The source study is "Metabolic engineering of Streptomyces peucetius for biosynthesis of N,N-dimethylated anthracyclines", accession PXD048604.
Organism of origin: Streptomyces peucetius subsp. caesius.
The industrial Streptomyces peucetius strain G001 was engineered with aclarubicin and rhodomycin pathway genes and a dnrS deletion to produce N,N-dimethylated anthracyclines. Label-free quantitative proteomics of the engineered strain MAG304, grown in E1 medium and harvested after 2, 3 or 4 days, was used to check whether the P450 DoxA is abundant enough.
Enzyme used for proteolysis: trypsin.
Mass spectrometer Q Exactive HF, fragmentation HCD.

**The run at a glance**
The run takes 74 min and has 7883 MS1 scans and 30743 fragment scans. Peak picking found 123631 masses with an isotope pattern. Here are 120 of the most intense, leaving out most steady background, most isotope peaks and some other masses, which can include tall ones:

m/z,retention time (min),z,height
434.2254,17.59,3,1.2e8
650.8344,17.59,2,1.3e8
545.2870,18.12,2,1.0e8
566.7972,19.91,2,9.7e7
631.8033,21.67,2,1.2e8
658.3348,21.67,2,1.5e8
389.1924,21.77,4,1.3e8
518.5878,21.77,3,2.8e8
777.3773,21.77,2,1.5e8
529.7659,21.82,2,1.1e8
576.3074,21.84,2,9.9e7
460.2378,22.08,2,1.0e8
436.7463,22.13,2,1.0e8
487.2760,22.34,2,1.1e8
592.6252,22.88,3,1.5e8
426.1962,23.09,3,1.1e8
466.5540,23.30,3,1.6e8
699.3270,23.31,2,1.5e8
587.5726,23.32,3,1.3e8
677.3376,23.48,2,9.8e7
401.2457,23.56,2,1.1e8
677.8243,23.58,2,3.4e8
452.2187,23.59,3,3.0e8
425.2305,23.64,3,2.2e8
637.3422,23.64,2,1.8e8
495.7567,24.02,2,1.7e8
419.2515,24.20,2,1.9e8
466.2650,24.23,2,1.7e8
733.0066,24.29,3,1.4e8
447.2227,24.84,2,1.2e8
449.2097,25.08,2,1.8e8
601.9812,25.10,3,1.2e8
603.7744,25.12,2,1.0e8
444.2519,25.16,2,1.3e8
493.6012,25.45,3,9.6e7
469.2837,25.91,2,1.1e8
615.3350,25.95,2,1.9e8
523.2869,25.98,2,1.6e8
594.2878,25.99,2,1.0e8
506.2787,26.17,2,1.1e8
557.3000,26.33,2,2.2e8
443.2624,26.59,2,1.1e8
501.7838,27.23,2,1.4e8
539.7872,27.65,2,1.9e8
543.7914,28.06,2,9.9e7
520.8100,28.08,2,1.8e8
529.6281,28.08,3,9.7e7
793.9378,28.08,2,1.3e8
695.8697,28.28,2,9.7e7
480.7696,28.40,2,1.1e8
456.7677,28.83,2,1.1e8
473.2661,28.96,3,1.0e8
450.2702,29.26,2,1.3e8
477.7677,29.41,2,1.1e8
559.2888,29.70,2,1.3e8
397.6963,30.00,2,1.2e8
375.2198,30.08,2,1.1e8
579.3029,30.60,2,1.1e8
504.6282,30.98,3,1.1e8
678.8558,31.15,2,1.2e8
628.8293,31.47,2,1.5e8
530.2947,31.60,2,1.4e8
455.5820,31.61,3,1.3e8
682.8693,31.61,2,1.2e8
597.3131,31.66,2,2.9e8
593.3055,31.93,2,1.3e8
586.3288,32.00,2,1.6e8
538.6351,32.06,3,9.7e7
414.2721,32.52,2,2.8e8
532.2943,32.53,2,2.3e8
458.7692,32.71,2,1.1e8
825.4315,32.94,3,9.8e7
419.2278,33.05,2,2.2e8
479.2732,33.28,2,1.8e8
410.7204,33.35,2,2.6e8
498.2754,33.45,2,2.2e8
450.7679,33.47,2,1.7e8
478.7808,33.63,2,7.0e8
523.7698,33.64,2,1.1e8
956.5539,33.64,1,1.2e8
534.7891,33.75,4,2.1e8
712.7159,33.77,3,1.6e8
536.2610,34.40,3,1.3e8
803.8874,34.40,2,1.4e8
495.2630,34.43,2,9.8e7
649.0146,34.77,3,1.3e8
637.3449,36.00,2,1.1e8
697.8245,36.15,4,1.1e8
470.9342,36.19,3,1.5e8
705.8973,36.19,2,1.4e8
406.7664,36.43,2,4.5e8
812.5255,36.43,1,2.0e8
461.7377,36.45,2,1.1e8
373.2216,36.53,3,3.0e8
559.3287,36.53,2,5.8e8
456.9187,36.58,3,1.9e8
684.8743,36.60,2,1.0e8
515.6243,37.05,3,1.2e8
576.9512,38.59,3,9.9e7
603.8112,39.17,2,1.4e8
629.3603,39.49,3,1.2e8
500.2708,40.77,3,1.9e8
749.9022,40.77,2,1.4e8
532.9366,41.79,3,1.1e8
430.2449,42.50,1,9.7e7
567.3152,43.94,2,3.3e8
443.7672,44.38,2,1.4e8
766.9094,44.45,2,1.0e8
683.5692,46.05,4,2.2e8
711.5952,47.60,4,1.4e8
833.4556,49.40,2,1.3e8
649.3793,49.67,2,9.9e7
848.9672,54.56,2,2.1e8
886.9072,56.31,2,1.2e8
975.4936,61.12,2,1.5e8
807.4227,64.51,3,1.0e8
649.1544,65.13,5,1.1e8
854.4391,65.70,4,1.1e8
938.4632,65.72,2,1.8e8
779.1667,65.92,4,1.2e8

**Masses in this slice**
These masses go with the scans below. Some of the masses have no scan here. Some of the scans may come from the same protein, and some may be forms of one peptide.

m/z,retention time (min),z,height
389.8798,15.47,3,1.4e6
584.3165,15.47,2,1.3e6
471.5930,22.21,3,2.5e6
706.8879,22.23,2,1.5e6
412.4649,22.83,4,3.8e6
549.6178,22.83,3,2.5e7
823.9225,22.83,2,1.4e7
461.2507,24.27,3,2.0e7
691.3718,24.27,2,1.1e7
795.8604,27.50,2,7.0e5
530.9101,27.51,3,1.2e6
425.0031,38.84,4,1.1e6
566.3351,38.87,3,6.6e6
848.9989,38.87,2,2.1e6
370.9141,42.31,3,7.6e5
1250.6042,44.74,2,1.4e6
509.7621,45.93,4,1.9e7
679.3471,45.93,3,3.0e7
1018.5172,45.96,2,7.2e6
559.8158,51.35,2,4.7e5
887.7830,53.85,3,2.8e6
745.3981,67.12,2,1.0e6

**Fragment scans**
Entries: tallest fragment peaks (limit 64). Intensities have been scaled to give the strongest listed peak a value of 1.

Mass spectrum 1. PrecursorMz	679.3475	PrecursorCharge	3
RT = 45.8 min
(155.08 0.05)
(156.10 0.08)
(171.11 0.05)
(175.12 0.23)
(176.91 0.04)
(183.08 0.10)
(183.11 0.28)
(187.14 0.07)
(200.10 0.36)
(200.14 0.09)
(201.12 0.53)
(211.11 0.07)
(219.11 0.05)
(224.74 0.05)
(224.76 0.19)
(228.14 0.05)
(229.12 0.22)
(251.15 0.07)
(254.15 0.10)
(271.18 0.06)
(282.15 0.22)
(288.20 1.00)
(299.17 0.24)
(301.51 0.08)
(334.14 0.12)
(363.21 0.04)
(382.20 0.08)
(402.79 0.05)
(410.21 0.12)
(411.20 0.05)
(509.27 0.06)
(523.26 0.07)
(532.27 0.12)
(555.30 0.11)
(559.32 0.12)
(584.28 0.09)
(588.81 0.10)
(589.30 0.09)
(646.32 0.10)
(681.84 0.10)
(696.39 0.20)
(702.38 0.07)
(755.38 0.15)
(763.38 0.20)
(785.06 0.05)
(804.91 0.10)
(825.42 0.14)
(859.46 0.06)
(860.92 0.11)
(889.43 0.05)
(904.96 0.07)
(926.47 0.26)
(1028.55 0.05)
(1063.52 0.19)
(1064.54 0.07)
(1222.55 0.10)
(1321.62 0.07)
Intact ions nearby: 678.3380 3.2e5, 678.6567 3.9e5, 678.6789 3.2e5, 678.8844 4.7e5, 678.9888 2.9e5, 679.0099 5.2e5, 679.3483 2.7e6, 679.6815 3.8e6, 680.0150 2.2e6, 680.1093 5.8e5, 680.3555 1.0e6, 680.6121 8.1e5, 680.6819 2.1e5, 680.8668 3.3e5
Matched peaks:
- 175.12: y1 +R
- 288.20: y2 +L
- 559.32: y5 +GVD
- 696.39: y6 +H
- 825.42: y7 +E
- 926.47: y8 +T
- 1063.52: y9 +H
- 532.27: y9++
- 588.81: y10++ +L
- 646.32: y11++ +D
- 681.84: y12++ +A
- 755.38: y13++ +F
- 804.91: y14++ +V
- 229.12: b2 +EV
- 271.18: y2-NH3
- 523.26: y9-H2O++
- 211.11: b2-H2O
- 282.15: b3-H2O
- 410.21: b4-H2O
- 509.27: b5-H2O
- 201.12: a2
- 171.11: int(VA)
- 200.10: int(AQ)
- 200.14: int(QV-CO)
- 219.11: int(FA)
- 228.14: int(QV)
- 251.15: int(LH)
- 299.17: int(VAQ)
- 334.14: int(FAD)
Peptide: EVAQVFADLHTEHGVDLR
Conf.: 99%

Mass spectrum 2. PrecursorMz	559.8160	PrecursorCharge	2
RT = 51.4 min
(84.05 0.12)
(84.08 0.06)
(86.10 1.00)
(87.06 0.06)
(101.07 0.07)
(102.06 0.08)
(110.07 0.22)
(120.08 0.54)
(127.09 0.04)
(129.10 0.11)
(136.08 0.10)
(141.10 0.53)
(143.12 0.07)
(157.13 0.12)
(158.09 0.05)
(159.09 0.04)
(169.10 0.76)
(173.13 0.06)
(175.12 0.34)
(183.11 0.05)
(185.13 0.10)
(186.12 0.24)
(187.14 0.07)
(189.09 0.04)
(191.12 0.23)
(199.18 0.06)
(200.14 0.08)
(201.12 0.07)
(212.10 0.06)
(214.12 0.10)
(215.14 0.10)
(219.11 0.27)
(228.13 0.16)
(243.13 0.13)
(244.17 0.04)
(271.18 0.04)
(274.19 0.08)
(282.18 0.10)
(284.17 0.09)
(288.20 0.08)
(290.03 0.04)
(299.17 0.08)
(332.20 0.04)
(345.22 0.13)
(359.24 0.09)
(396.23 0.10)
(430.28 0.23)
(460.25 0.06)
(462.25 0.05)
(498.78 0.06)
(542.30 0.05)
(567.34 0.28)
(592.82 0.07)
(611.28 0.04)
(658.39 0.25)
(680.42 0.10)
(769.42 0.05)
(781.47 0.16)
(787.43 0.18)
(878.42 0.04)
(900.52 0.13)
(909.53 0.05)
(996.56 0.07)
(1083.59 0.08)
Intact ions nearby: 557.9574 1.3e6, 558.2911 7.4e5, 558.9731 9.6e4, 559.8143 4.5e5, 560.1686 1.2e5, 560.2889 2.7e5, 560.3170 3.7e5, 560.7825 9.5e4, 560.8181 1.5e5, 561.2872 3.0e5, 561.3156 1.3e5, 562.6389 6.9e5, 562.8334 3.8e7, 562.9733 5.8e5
Matched peaks:
- 175.12: y1 +R
- 274.19: y2 +V
- 345.22: y3 +A
- 460.25: y4 +D
- 658.39: y6 +VV
- 787.43: y7 +E
- 900.52: y8 +L
- 219.11: b2 +FA
- 332.20: b3 +L
- 158.09: y1-NH3
- 769.42: y7-H2O
- 542.30: b5-H2O
- 191.12: a2
- 84.05: Imm-E-H2O
- 86.10: Imm-L/I
- 102.06: Imm-E
- 120.08: Imm-F
Peptide: FALEVVDAVR
Conf.: 99%

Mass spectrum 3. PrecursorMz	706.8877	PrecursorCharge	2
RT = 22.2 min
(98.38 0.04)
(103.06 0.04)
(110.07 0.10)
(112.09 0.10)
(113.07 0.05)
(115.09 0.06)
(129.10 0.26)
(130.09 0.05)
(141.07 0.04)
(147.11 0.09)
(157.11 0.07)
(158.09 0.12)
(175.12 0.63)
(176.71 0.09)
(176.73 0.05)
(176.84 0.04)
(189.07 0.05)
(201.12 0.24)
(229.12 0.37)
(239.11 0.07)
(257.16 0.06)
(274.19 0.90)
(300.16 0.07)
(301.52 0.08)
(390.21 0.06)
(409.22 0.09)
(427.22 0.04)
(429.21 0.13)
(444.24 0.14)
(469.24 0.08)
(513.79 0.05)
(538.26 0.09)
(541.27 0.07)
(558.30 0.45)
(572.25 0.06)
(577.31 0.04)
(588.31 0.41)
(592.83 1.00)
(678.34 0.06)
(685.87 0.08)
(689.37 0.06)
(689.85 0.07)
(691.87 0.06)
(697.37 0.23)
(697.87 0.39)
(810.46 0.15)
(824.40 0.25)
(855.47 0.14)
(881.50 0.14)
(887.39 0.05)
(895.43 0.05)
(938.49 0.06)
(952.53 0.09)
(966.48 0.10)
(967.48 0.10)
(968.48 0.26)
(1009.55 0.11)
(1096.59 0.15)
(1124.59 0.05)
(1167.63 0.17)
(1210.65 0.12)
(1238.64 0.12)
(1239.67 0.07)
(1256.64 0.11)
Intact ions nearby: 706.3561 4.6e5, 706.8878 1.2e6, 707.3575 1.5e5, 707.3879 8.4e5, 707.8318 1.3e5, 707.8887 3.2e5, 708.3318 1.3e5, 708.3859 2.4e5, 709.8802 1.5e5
Matched peaks:
- 175.12: y1 +R
- 390.21: y4 +SGA
- 558.30: y6 +PA
- 513.79: y11++
- 592.83: y13++ +AS
- 229.12: b2 +VE
- 300.16: b3 +A
- 855.47: b9
- 952.53: b10 +P
- 1167.63: b13 +ASG
- 1238.64: b14 +A
- 157.11: y1-H2O
- 158.09: y1-NH3
- 541.27: y6-NH3
- 697.37: y7-NH3
- 810.46: y8-NH3
- 881.50: y9-NH3
- 1009.55: y11-NH3
- 1096.59: y12-NH3
- 201.12: a2
- 1210.65: a14
- 697.87: parent-H2O++
- 112.09: Imm-R-NH3
Peptide: VEASGAALRPASGAR
Conf.: 99%

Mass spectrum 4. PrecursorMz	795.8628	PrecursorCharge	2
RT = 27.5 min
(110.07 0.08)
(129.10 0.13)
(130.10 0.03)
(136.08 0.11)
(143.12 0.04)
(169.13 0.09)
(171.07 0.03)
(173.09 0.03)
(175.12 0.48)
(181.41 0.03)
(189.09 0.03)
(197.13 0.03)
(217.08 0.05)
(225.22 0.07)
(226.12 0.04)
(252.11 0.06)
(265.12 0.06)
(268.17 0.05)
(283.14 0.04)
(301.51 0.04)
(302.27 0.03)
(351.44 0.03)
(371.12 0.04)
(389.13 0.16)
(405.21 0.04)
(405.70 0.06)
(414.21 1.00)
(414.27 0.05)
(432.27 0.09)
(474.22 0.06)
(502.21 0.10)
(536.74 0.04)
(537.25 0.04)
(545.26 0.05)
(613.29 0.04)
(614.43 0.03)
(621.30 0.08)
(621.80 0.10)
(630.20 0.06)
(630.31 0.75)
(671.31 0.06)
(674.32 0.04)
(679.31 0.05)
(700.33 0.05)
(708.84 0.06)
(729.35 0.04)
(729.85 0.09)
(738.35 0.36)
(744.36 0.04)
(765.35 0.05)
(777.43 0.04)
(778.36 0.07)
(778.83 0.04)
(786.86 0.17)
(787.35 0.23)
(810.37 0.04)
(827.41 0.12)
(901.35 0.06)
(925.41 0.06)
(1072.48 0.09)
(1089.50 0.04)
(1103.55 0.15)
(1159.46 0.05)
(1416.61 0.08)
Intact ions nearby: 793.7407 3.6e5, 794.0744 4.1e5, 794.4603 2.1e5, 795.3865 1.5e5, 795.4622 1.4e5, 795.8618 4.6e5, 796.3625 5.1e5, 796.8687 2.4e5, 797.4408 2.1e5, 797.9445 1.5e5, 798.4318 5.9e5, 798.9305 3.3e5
Matched peaks:
- 175.12: y1 +R
- 432.27: y3 +TR
- 827.41: y6 +HEE
- 414.21: y6++
- 1089.50: y8 +FD
- 545.26: y8++
- 630.31: y10++ +GI
- 738.35: y12++ +TD
- 217.08: b2 +DT
- 389.13: b4 +DG
- 502.21: b5 +I
- 1159.46: b10
- 1416.61: b12 +TR
- 405.21: y6-H2O++
- 405.70: y6-NH3++
- 925.41: y7-NH3
- 1072.48: y8-NH3
- 621.30: y10-H2O++
- 621.80: y10-NH3++
- 679.31: y11-NH3++
- 729.35: y12-H2O++
- 371.12: b4-H2O
- 189.09: a2
- 474.22: a5
- 786.86: parent-H2O++
- 787.35: parent-NH3++
- 110.07: Imm-H
Peptide: DTDGIFDHEETRR
Conf.: 99%

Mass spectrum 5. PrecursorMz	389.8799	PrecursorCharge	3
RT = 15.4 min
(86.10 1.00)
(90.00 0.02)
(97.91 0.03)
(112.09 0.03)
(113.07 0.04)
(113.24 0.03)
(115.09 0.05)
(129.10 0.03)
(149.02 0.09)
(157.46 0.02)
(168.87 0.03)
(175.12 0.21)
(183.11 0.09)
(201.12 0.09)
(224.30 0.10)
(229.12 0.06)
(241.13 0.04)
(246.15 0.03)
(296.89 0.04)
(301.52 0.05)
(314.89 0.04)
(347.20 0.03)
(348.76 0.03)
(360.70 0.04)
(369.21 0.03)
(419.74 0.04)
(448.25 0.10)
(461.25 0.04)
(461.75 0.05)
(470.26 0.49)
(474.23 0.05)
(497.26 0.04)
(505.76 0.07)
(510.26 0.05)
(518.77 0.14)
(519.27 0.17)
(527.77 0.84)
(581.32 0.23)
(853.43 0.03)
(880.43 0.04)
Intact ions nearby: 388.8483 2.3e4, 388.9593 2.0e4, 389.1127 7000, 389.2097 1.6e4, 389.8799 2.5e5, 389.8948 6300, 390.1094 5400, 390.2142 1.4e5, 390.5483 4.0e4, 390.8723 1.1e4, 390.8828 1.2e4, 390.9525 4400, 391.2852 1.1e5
Matched peaks:
- 175.12: y1 +R
- 246.15: y2 +A
- 347.20: y3 +T
- 581.32: y5 +PH
- 369.21: y6++ +R
- 419.74: y7++ +T
- 470.26: y8++ +T
- 527.77: y9++ +D
- 229.12: b2 +ID
- 461.75: b8++
- 497.26: b9++ +A
- 360.70: y6-NH3++
- 461.25: y8-H2O++
- 518.77: y9-H2O++
- 519.27: y9-NH3++
- 201.12: a2
- 474.23: int(DTTR)
- 86.10: Imm-L/I
- 112.09: Imm-R-NH3
Peptide: IDTTRPHTAR
Conf.: 99%

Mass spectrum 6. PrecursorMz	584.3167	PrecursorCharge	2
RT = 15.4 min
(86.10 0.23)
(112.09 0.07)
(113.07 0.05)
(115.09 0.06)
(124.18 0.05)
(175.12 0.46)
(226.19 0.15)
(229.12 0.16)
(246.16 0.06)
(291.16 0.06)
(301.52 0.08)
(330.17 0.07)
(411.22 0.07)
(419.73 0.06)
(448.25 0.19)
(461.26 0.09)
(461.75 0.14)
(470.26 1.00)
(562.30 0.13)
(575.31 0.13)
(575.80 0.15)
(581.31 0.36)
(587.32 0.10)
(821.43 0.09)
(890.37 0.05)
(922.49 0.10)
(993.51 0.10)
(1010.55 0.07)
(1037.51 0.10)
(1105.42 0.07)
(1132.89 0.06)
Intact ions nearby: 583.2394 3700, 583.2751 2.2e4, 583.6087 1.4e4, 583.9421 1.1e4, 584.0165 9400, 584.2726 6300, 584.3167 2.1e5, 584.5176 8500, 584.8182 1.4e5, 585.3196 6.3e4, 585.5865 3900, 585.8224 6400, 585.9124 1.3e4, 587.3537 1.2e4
The same neutral mass as scan 5, in a different charge state and at about the same time. Shared peaks include scan 5's b2, b8++, y1, y2, y5, y7++ and y8++.
Matched peaks:
- 175.12: y1 +R
- 246.16: y2 +A
- 581.31: y5 +PHT
- 291.16: y5++
- 419.73: y7++ +TR
- 470.26: y8++ +T
- 229.12: b2 +ID
- 330.17: b3 +T
- 587.32: b5 +TR
- 821.43: b7 +PH
- 411.22: b7++
- 461.75: b8++ +T
- 993.51: b9 +A
- 922.49: y8-NH3
- 461.26: y8-H2O++
- 1037.51: y9-NH3
- 575.31: parent-H2O++
- 575.80: parent-NH3++
- 86.10: Imm-L/I
- 112.09: Imm-R-NH3
Peptide: IDTTRPHTAR
Conf.: 99%

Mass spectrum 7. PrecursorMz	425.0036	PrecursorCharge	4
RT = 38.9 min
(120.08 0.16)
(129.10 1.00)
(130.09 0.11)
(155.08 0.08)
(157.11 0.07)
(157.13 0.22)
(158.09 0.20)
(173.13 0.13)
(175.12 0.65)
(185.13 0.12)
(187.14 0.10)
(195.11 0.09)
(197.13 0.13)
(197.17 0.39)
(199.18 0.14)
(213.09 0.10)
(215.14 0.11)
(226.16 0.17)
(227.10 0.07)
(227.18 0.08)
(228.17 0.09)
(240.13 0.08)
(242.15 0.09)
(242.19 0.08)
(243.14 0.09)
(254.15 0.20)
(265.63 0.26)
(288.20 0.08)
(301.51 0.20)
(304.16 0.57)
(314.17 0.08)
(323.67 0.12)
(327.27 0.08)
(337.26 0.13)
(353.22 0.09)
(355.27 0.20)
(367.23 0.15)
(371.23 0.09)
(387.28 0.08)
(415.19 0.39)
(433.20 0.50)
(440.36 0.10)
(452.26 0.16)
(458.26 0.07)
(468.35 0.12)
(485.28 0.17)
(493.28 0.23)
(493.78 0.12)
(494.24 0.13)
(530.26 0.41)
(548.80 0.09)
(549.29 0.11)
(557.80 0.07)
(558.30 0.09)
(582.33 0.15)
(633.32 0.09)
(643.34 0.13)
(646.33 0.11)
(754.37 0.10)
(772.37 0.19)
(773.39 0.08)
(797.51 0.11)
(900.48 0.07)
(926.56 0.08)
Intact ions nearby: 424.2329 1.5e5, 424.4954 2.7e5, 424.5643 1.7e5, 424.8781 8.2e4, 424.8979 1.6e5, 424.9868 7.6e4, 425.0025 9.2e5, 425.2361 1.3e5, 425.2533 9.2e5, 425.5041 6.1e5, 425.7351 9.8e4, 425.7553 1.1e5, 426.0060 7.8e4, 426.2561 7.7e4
Matched peaks:
- 175.12: y1 +R
- 304.16: y2 +E
- 433.20: y3 +E
- 530.26: y4 +P
- 265.63: y4++
- 643.34: y5 +L
- 772.37: y6 +E
- 900.48: y7 +K
- 242.19: b2 +KI
- 355.27: b3 +I
- 468.35: b4 +L
- 797.51: b7 +ETV
- 157.11: y1-H2O
- 158.09: y1-NH3
- 415.19: y3-H2O
- 754.37: y6-H2O
- 337.26: b3-H2O
- 327.27: a3
- 440.36: a4
- 371.23: int(KEL)
Peptide: KIILETVKELPEER
Conf.: 99%

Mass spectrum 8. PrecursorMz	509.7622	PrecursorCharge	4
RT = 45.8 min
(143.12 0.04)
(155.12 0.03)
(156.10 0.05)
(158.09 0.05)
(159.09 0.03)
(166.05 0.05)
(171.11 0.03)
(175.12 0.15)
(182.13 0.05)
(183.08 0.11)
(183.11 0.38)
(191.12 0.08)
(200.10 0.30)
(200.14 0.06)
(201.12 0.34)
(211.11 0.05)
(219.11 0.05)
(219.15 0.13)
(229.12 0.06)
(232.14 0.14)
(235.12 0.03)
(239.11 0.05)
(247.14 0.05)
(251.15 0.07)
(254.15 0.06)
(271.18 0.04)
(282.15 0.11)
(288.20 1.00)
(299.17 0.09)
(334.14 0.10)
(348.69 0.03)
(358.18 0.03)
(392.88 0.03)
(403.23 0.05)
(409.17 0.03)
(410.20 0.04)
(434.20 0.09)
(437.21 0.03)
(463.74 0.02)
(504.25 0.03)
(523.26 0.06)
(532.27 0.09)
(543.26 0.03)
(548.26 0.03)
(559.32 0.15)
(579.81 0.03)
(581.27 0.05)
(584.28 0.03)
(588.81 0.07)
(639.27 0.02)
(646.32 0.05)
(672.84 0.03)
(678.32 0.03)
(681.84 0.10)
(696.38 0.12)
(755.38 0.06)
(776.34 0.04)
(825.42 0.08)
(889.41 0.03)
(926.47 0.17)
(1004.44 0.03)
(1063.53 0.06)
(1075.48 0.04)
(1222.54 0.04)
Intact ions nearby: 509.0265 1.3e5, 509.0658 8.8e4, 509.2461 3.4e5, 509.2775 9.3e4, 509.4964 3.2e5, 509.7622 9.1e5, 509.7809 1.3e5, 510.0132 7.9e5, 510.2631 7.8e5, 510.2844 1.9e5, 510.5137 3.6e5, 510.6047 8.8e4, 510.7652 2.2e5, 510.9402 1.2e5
Same neutral mass as scan 1, at another charge and at about the same time. Shared peaks include scan 1's y7, y8, y9, y9++, y10++, y11++, y12++ and y13++.
Matched peaks:
- 175.12: y1 +R
- 288.20: y2 +L
- 403.23: y3 +D
- 559.32: y5 +GV
- 696.38: y6 +H
- 348.69: y6++
- 825.42: y7 +E
- 926.47: y8 +T
- 463.74: y8++
- 1063.53: y9 +H
- 532.27: y9++
- 588.81: y10++ +L
- 392.88: y10+++
- 646.32: y11++ +D
- 681.84: y12++ +A
- 755.38: y13++ +F
- 229.12: b2 +EV
- 158.09: y1-NH3
- 271.18: y2-NH3
- 523.26: y9-H2O++
- 579.81: y10-H2O++
- 672.84: y12-H2O++
- 211.11: b2-H2O
- 282.15: b3-H2O
- 410.20: b4-H2O
- 201.12: a2
- 143.12: int(VA-CO)
- 171.11: int(VA)
- 191.12: int(FA-CO)
- 200.10: int(AQ)
- 219.11: int(FA)
- 219.15: int(VF-CO)
- 239.11: int(HT)
- 247.14: int(VF)
- 251.15: int(LH)
- 299.17: int(VAQ)
- 334.14: int(FAD)
- 437.21: int(ADLH)
Peptide: EVAQVFADLHTEHGVDLR
Conf.: 99%

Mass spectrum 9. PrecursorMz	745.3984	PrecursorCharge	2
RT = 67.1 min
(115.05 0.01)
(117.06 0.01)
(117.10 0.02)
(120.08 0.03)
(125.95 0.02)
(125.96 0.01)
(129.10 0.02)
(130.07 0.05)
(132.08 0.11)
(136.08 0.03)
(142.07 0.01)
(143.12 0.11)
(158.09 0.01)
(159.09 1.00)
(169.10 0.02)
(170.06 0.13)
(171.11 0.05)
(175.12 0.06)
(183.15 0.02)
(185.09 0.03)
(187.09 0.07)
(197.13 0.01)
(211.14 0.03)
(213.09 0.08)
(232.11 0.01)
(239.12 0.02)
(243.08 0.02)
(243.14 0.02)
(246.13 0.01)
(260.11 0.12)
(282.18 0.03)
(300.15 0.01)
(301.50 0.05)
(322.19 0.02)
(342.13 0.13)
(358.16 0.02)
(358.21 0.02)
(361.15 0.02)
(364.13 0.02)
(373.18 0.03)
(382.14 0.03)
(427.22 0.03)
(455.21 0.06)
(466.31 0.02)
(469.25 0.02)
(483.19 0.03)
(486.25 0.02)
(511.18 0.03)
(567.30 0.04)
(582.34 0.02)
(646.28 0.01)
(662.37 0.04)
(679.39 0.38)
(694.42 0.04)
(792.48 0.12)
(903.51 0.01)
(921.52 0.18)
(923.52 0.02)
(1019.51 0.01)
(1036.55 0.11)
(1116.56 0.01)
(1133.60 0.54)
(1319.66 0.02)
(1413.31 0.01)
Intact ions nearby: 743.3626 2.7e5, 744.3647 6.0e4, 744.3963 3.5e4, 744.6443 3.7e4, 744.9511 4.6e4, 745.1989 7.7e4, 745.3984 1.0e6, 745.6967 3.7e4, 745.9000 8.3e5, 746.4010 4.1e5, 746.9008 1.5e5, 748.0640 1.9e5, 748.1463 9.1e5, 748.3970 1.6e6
Matched peaks:
- 175.12: y1 +R
- 322.19: y2 +F
- 469.25: y3 +F
- 582.34: y4 +L
- 679.39: y5 +P
- 792.48: y6 +L
- 921.52: y7 +E
- 1036.55: y8 +D
- 1133.60: y9 +P
- 567.30: y9++
- 1319.66: y10 +W
- 171.11: b2 +AV
- 158.09: y1-NH3
- 662.37: y5-NH3
- 903.51: y7-H2O
- 1019.51: y8-NH3
- 1116.56: y9-NH3
- 143.12: a2
- 183.15: int(LP-CO)
- 185.09: int(PD-CO)
- 211.14: int(LP)
- 213.09: int(PD)
- 243.14: int(EL)
- 342.13: int(PDE)
- 358.16: int(DEL)
- 358.21: int(PLF)
- 455.21: int(PDEL)
- 120.08: Imm-F
- 159.09: Imm-W
Peptide: AVWPDELPLFFR
Conf.: 99%

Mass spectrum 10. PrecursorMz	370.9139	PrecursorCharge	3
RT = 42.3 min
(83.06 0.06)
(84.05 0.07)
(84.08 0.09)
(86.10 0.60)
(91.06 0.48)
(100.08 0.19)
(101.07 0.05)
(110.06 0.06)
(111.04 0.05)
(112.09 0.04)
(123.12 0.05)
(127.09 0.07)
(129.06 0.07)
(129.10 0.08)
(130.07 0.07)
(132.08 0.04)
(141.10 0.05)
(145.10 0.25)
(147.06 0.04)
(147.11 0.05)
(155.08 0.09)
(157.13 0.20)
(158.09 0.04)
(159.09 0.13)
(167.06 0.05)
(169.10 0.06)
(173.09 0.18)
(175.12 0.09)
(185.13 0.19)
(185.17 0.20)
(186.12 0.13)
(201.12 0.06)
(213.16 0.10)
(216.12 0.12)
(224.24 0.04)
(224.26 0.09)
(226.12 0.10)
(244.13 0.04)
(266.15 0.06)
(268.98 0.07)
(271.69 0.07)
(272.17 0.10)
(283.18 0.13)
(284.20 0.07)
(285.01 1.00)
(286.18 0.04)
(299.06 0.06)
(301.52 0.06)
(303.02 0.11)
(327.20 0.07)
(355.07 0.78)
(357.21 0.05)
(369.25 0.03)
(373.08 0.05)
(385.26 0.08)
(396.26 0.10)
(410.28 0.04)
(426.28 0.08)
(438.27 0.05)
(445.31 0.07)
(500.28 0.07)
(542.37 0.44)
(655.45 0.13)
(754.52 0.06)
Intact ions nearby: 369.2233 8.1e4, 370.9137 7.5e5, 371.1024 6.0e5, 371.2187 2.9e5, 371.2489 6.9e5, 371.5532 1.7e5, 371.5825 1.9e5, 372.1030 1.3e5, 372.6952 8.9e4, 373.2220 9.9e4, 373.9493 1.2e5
Matched peaks:
- 147.11: y1 +K
- 445.31: y3 +K[Carbamidomethyl]L
- 542.37: y4 +P
- 271.69: y4++
- 655.45: y5 +L
- 754.52: y6 +V
- 173.09: b2 +AT
- 244.13: b3 +A
- 357.21: b4 +L
- 129.10: y1-H2O
- 369.25: y6-NH3++
- 155.08: b2-H2O
- 226.12: b3-H2O
- 438.27: b5-H2O
- 145.10: a2
- 284.20: int(ALV)
- 286.18: int(TAL)
- 396.26: int(LPK[Carbamidomethyl])
- 84.08: Imm-K-NH3
- 86.10: Imm-L/I
Peptide: ATALVLPK[Carbamidomethyl]LK
Conf.: 70%

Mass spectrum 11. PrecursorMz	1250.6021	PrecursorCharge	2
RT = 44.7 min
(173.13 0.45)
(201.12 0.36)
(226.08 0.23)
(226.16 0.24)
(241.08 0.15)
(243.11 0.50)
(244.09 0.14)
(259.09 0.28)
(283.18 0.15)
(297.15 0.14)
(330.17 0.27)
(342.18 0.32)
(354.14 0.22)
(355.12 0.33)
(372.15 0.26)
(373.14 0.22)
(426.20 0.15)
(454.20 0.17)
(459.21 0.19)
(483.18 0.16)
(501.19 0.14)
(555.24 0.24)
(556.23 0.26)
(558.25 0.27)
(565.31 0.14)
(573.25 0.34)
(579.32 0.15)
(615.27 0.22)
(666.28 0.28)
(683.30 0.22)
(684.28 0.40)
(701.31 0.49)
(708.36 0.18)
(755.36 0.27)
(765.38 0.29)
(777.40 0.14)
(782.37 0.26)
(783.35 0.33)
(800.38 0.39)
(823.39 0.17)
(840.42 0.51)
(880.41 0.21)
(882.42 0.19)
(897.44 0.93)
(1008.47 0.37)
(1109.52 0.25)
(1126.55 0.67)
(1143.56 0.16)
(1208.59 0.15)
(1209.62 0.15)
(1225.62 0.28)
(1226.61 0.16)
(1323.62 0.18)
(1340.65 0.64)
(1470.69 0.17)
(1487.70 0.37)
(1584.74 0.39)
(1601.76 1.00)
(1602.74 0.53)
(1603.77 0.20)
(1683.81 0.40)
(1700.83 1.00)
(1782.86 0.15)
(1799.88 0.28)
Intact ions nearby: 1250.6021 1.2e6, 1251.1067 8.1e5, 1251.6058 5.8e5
Matched peaks: no ion series assigned
Peptide: unidentified

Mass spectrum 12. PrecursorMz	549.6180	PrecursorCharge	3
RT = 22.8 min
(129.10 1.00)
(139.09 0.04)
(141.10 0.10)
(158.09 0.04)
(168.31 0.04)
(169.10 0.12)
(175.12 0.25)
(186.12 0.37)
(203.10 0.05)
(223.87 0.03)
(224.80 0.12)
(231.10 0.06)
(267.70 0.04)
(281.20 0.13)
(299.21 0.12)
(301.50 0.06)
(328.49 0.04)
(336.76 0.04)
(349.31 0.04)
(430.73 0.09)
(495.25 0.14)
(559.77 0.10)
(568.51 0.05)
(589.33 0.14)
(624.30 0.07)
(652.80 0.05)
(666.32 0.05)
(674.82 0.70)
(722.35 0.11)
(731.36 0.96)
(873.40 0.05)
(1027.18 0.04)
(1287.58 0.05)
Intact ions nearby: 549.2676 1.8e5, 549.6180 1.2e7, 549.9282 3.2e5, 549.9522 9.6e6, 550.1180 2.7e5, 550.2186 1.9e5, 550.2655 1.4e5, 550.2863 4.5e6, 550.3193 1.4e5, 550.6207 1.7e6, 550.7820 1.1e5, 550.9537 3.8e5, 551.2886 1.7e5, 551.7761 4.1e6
Matched peaks:
- 175.12: y1 +R
- 589.33: y5
- 430.73: y7++ +RD
- 495.25: y8++ +E
- 559.77: y9++ +E
- 624.30: y10++ +E
- 674.82: y11++ +T
- 731.36: y12++ +I
- 186.12: b2 +GK
- 299.21: b3 +I
- 158.09: y1-NH3
- 722.35: y12-H2O++
- 169.10: b2-NH3
- 281.20: b3-H2O
- 141.10: b3-H2O++
- 203.10: int(TE-CO)
- 231.10: int(TE)
Peptide: GKITEEERDATLER
Conf.: 99%

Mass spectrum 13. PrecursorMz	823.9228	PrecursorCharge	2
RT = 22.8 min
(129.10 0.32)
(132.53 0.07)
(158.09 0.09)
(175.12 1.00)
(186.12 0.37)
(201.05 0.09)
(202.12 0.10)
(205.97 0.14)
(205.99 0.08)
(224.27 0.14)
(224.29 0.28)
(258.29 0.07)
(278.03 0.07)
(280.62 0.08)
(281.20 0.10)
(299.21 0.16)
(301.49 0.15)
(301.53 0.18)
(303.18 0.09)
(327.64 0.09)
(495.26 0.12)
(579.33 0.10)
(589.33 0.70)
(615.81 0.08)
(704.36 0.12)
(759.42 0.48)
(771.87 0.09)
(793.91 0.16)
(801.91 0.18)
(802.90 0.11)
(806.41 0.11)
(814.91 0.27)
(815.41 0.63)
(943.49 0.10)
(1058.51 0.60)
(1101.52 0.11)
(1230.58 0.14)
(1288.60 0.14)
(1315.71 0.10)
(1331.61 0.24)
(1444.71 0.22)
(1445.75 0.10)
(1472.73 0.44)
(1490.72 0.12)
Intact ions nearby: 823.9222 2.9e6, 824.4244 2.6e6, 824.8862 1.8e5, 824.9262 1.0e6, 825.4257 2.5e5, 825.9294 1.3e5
The same neutral mass as scan 12, at another charge and at about the same time. Recurring here: that scan's b2, b3, y1, y5 and y8++.
Matched peaks:
- 175.12: y1 +R
- 589.33: y5
- 704.36: y6 +D
- 495.26: y8++ +ER
- 186.12: b2 +GK
- 299.21: b3 +I
- 943.49: b8
- 1058.51: b9 +D
- 615.81: b11++ +AT
- 1472.73: b13 +LE
- 158.09: y1-NH3
- 1101.52: y9-NH3
- 1331.61: y11-NH3
- 281.20: b3-H2O
- 814.91: parent-H2O++
- 815.41: parent-NH3++
Peptide: GKITEEERDATLER
Conf.: 99%

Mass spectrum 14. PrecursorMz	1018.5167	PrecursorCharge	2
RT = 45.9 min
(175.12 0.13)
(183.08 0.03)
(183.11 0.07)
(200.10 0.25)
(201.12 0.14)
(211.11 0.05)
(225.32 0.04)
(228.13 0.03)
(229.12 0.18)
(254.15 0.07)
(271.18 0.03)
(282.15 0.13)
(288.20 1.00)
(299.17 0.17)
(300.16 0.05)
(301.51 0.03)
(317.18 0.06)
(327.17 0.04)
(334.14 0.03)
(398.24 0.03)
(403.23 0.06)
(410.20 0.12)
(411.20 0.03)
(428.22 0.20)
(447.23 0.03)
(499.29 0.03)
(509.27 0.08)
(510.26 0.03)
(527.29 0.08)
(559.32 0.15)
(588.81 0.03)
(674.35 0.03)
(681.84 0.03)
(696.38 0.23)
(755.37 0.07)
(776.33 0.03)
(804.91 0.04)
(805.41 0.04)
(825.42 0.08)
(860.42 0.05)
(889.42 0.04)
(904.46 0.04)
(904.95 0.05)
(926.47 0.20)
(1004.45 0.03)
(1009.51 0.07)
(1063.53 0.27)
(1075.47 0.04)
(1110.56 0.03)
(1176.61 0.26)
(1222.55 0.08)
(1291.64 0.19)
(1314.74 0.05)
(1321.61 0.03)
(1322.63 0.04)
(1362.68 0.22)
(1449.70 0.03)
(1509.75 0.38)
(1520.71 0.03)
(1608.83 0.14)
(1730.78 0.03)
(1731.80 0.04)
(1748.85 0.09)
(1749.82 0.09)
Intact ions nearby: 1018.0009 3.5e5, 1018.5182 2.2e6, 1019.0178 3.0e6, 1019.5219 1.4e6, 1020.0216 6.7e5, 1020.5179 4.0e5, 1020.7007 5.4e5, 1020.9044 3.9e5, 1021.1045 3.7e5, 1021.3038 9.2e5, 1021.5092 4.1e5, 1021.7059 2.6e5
Same neutral mass as scan 8, at another charge and at about the same time. Shared peaks include scan 8's y5, y6, y7, y8, y9, y10++, y12++ and y13++.
Matched peaks:
- 175.12: y1 +R
- 288.20: y2 +L
- 403.23: y3 +D
- 559.32: y5 +GV
- 696.38: y6 +H
- 825.42: y7 +E
- 926.47: y8 +T
- 1063.53: y9 +H
- 1176.61: y10 +L
- 588.81: y10++
- 1291.64: y11 +D
- 1362.68: y12 +A
- 681.84: y12++
- 1509.75: y13 +F
- 755.37: y13++
- 1608.83: y14 +V
- 804.91: y14++
- 904.46: y16++ +AQ
- 229.12: b2 +EV
- 300.16: b3 +A
- 428.22: b4 +Q
- 527.29: b5 +V
- 674.35: b6 +F
- 860.42: b8 +AD
- 1110.56: b10 +LH
- 1748.85: b16
- 271.18: y2-NH3
- 211.11: b2-H2O
- 282.15: b3-H2O
- 410.20: b4-H2O
- 509.27: b5-H2O
- 510.26: b5-NH3
- 1322.63: b12-H2O
- 1731.80: b16-NH3
- 201.12: a2
- 499.29: a5
- 1009.51: parent-H2O++
- 200.10: int(AQ)
- 228.13: int(QV)
- 299.17: int(VAQ)
- 334.14: int(FAD)
- 398.24: int(VAQV)
- 447.23: int(FADL)
- 805.41: y14++ iso1
Peptide: EVAQVFADLHTEHGVDLR
Conf.: 99%

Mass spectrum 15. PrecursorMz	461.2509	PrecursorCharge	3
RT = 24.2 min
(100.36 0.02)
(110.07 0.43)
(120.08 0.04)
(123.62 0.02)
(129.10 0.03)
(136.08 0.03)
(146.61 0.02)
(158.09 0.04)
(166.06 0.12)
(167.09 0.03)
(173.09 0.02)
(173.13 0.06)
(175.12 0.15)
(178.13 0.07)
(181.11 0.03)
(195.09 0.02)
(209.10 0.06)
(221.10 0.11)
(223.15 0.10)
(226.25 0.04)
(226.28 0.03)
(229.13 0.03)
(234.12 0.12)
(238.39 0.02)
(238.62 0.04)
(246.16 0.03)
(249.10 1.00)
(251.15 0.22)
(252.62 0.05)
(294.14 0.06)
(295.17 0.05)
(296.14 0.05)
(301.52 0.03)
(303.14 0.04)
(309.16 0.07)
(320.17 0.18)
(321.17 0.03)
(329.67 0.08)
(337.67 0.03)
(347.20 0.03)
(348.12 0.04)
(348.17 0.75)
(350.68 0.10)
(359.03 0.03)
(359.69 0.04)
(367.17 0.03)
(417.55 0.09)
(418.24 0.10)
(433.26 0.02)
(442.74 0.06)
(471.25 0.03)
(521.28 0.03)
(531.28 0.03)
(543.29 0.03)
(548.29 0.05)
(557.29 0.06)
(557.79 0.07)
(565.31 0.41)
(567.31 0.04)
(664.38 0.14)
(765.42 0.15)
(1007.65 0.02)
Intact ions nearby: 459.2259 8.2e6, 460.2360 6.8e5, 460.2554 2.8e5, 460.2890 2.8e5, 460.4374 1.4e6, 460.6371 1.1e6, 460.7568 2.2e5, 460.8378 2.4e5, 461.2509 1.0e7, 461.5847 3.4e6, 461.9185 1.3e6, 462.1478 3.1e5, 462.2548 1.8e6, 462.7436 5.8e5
Matched peaks:
- 175.12: y1 +R
- 246.16: y2 +A
- 347.20: y3 +T
- 418.24: y4 +A
- 565.31: y5 +F
- 664.38: y6 +V
- 765.42: y7 +T
- 251.15: b2 +LH
- 309.16: b6++
- 359.69: b7++ +T
- 158.09: y1-NH3
- 229.13: y2-NH3
- 548.29: y5-NH3
- 442.74: y8-H2O++
- 471.25: y9-H2O++
- 557.29: y11-H2O++
- 557.79: y11-NH3++
- 350.68: b7-H2O++
- 223.15: a2
- 296.14: int(TGH)
- 367.17: int(HATG)
- 110.07: Imm-H
- 120.08: Imm-F
Peptide: LHATGHTVFATAR
Conf.: 99%

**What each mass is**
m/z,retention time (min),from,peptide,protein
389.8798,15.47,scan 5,IDTTRPHTAR,-
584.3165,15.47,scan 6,IDTTRPHTAR,-
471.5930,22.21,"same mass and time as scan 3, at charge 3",VEASGAALRPASGAR,eccE
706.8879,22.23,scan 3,VEASGAALRPASGAR,eccE
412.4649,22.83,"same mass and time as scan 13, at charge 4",GKITEEERDATLER,-
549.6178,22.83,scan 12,GKITEEERDATLER,-
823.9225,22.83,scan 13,GKITEEERDATLER,-
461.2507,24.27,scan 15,LHATGHTVFATAR,-
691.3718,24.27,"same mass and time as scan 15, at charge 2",LHATGHTVFATAR,-
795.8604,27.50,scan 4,DTDGIFDHEETRR,-
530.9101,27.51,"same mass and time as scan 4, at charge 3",DTDGIFDHEETRR,-
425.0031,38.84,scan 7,KIILETVKELPEER,-
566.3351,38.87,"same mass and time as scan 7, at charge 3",KIILETVKELPEER,-
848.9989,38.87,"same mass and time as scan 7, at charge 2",KIILETVKELPEER,-
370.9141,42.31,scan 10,ATALVLPK[Carbamidomethyl]LK (uncertain),-
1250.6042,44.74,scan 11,unlabelled,-
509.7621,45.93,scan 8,EVAQVFADLHTEHGVDLR,-
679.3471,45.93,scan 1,EVAQVFADLHTEHGVDLR,-
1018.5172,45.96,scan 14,EVAQVFADLHTEHGVDLR,-
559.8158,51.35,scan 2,FALEVVDAVR,NADH:flavin oxidoreductase/NADH oxidase (A0ABY6I439)
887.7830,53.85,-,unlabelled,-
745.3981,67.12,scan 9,AVWPDELPLFFR,NADH:flavin oxidoreductase/NADH oxidase (A0ABY6I439)

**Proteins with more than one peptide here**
- Scans 2 and 9: 2 peptides of NADH:flavin oxidoreductase/NADH oxidase (OGH68_04330, A0ABY6I439). These scans cover residues 213-234 of its 359 residues.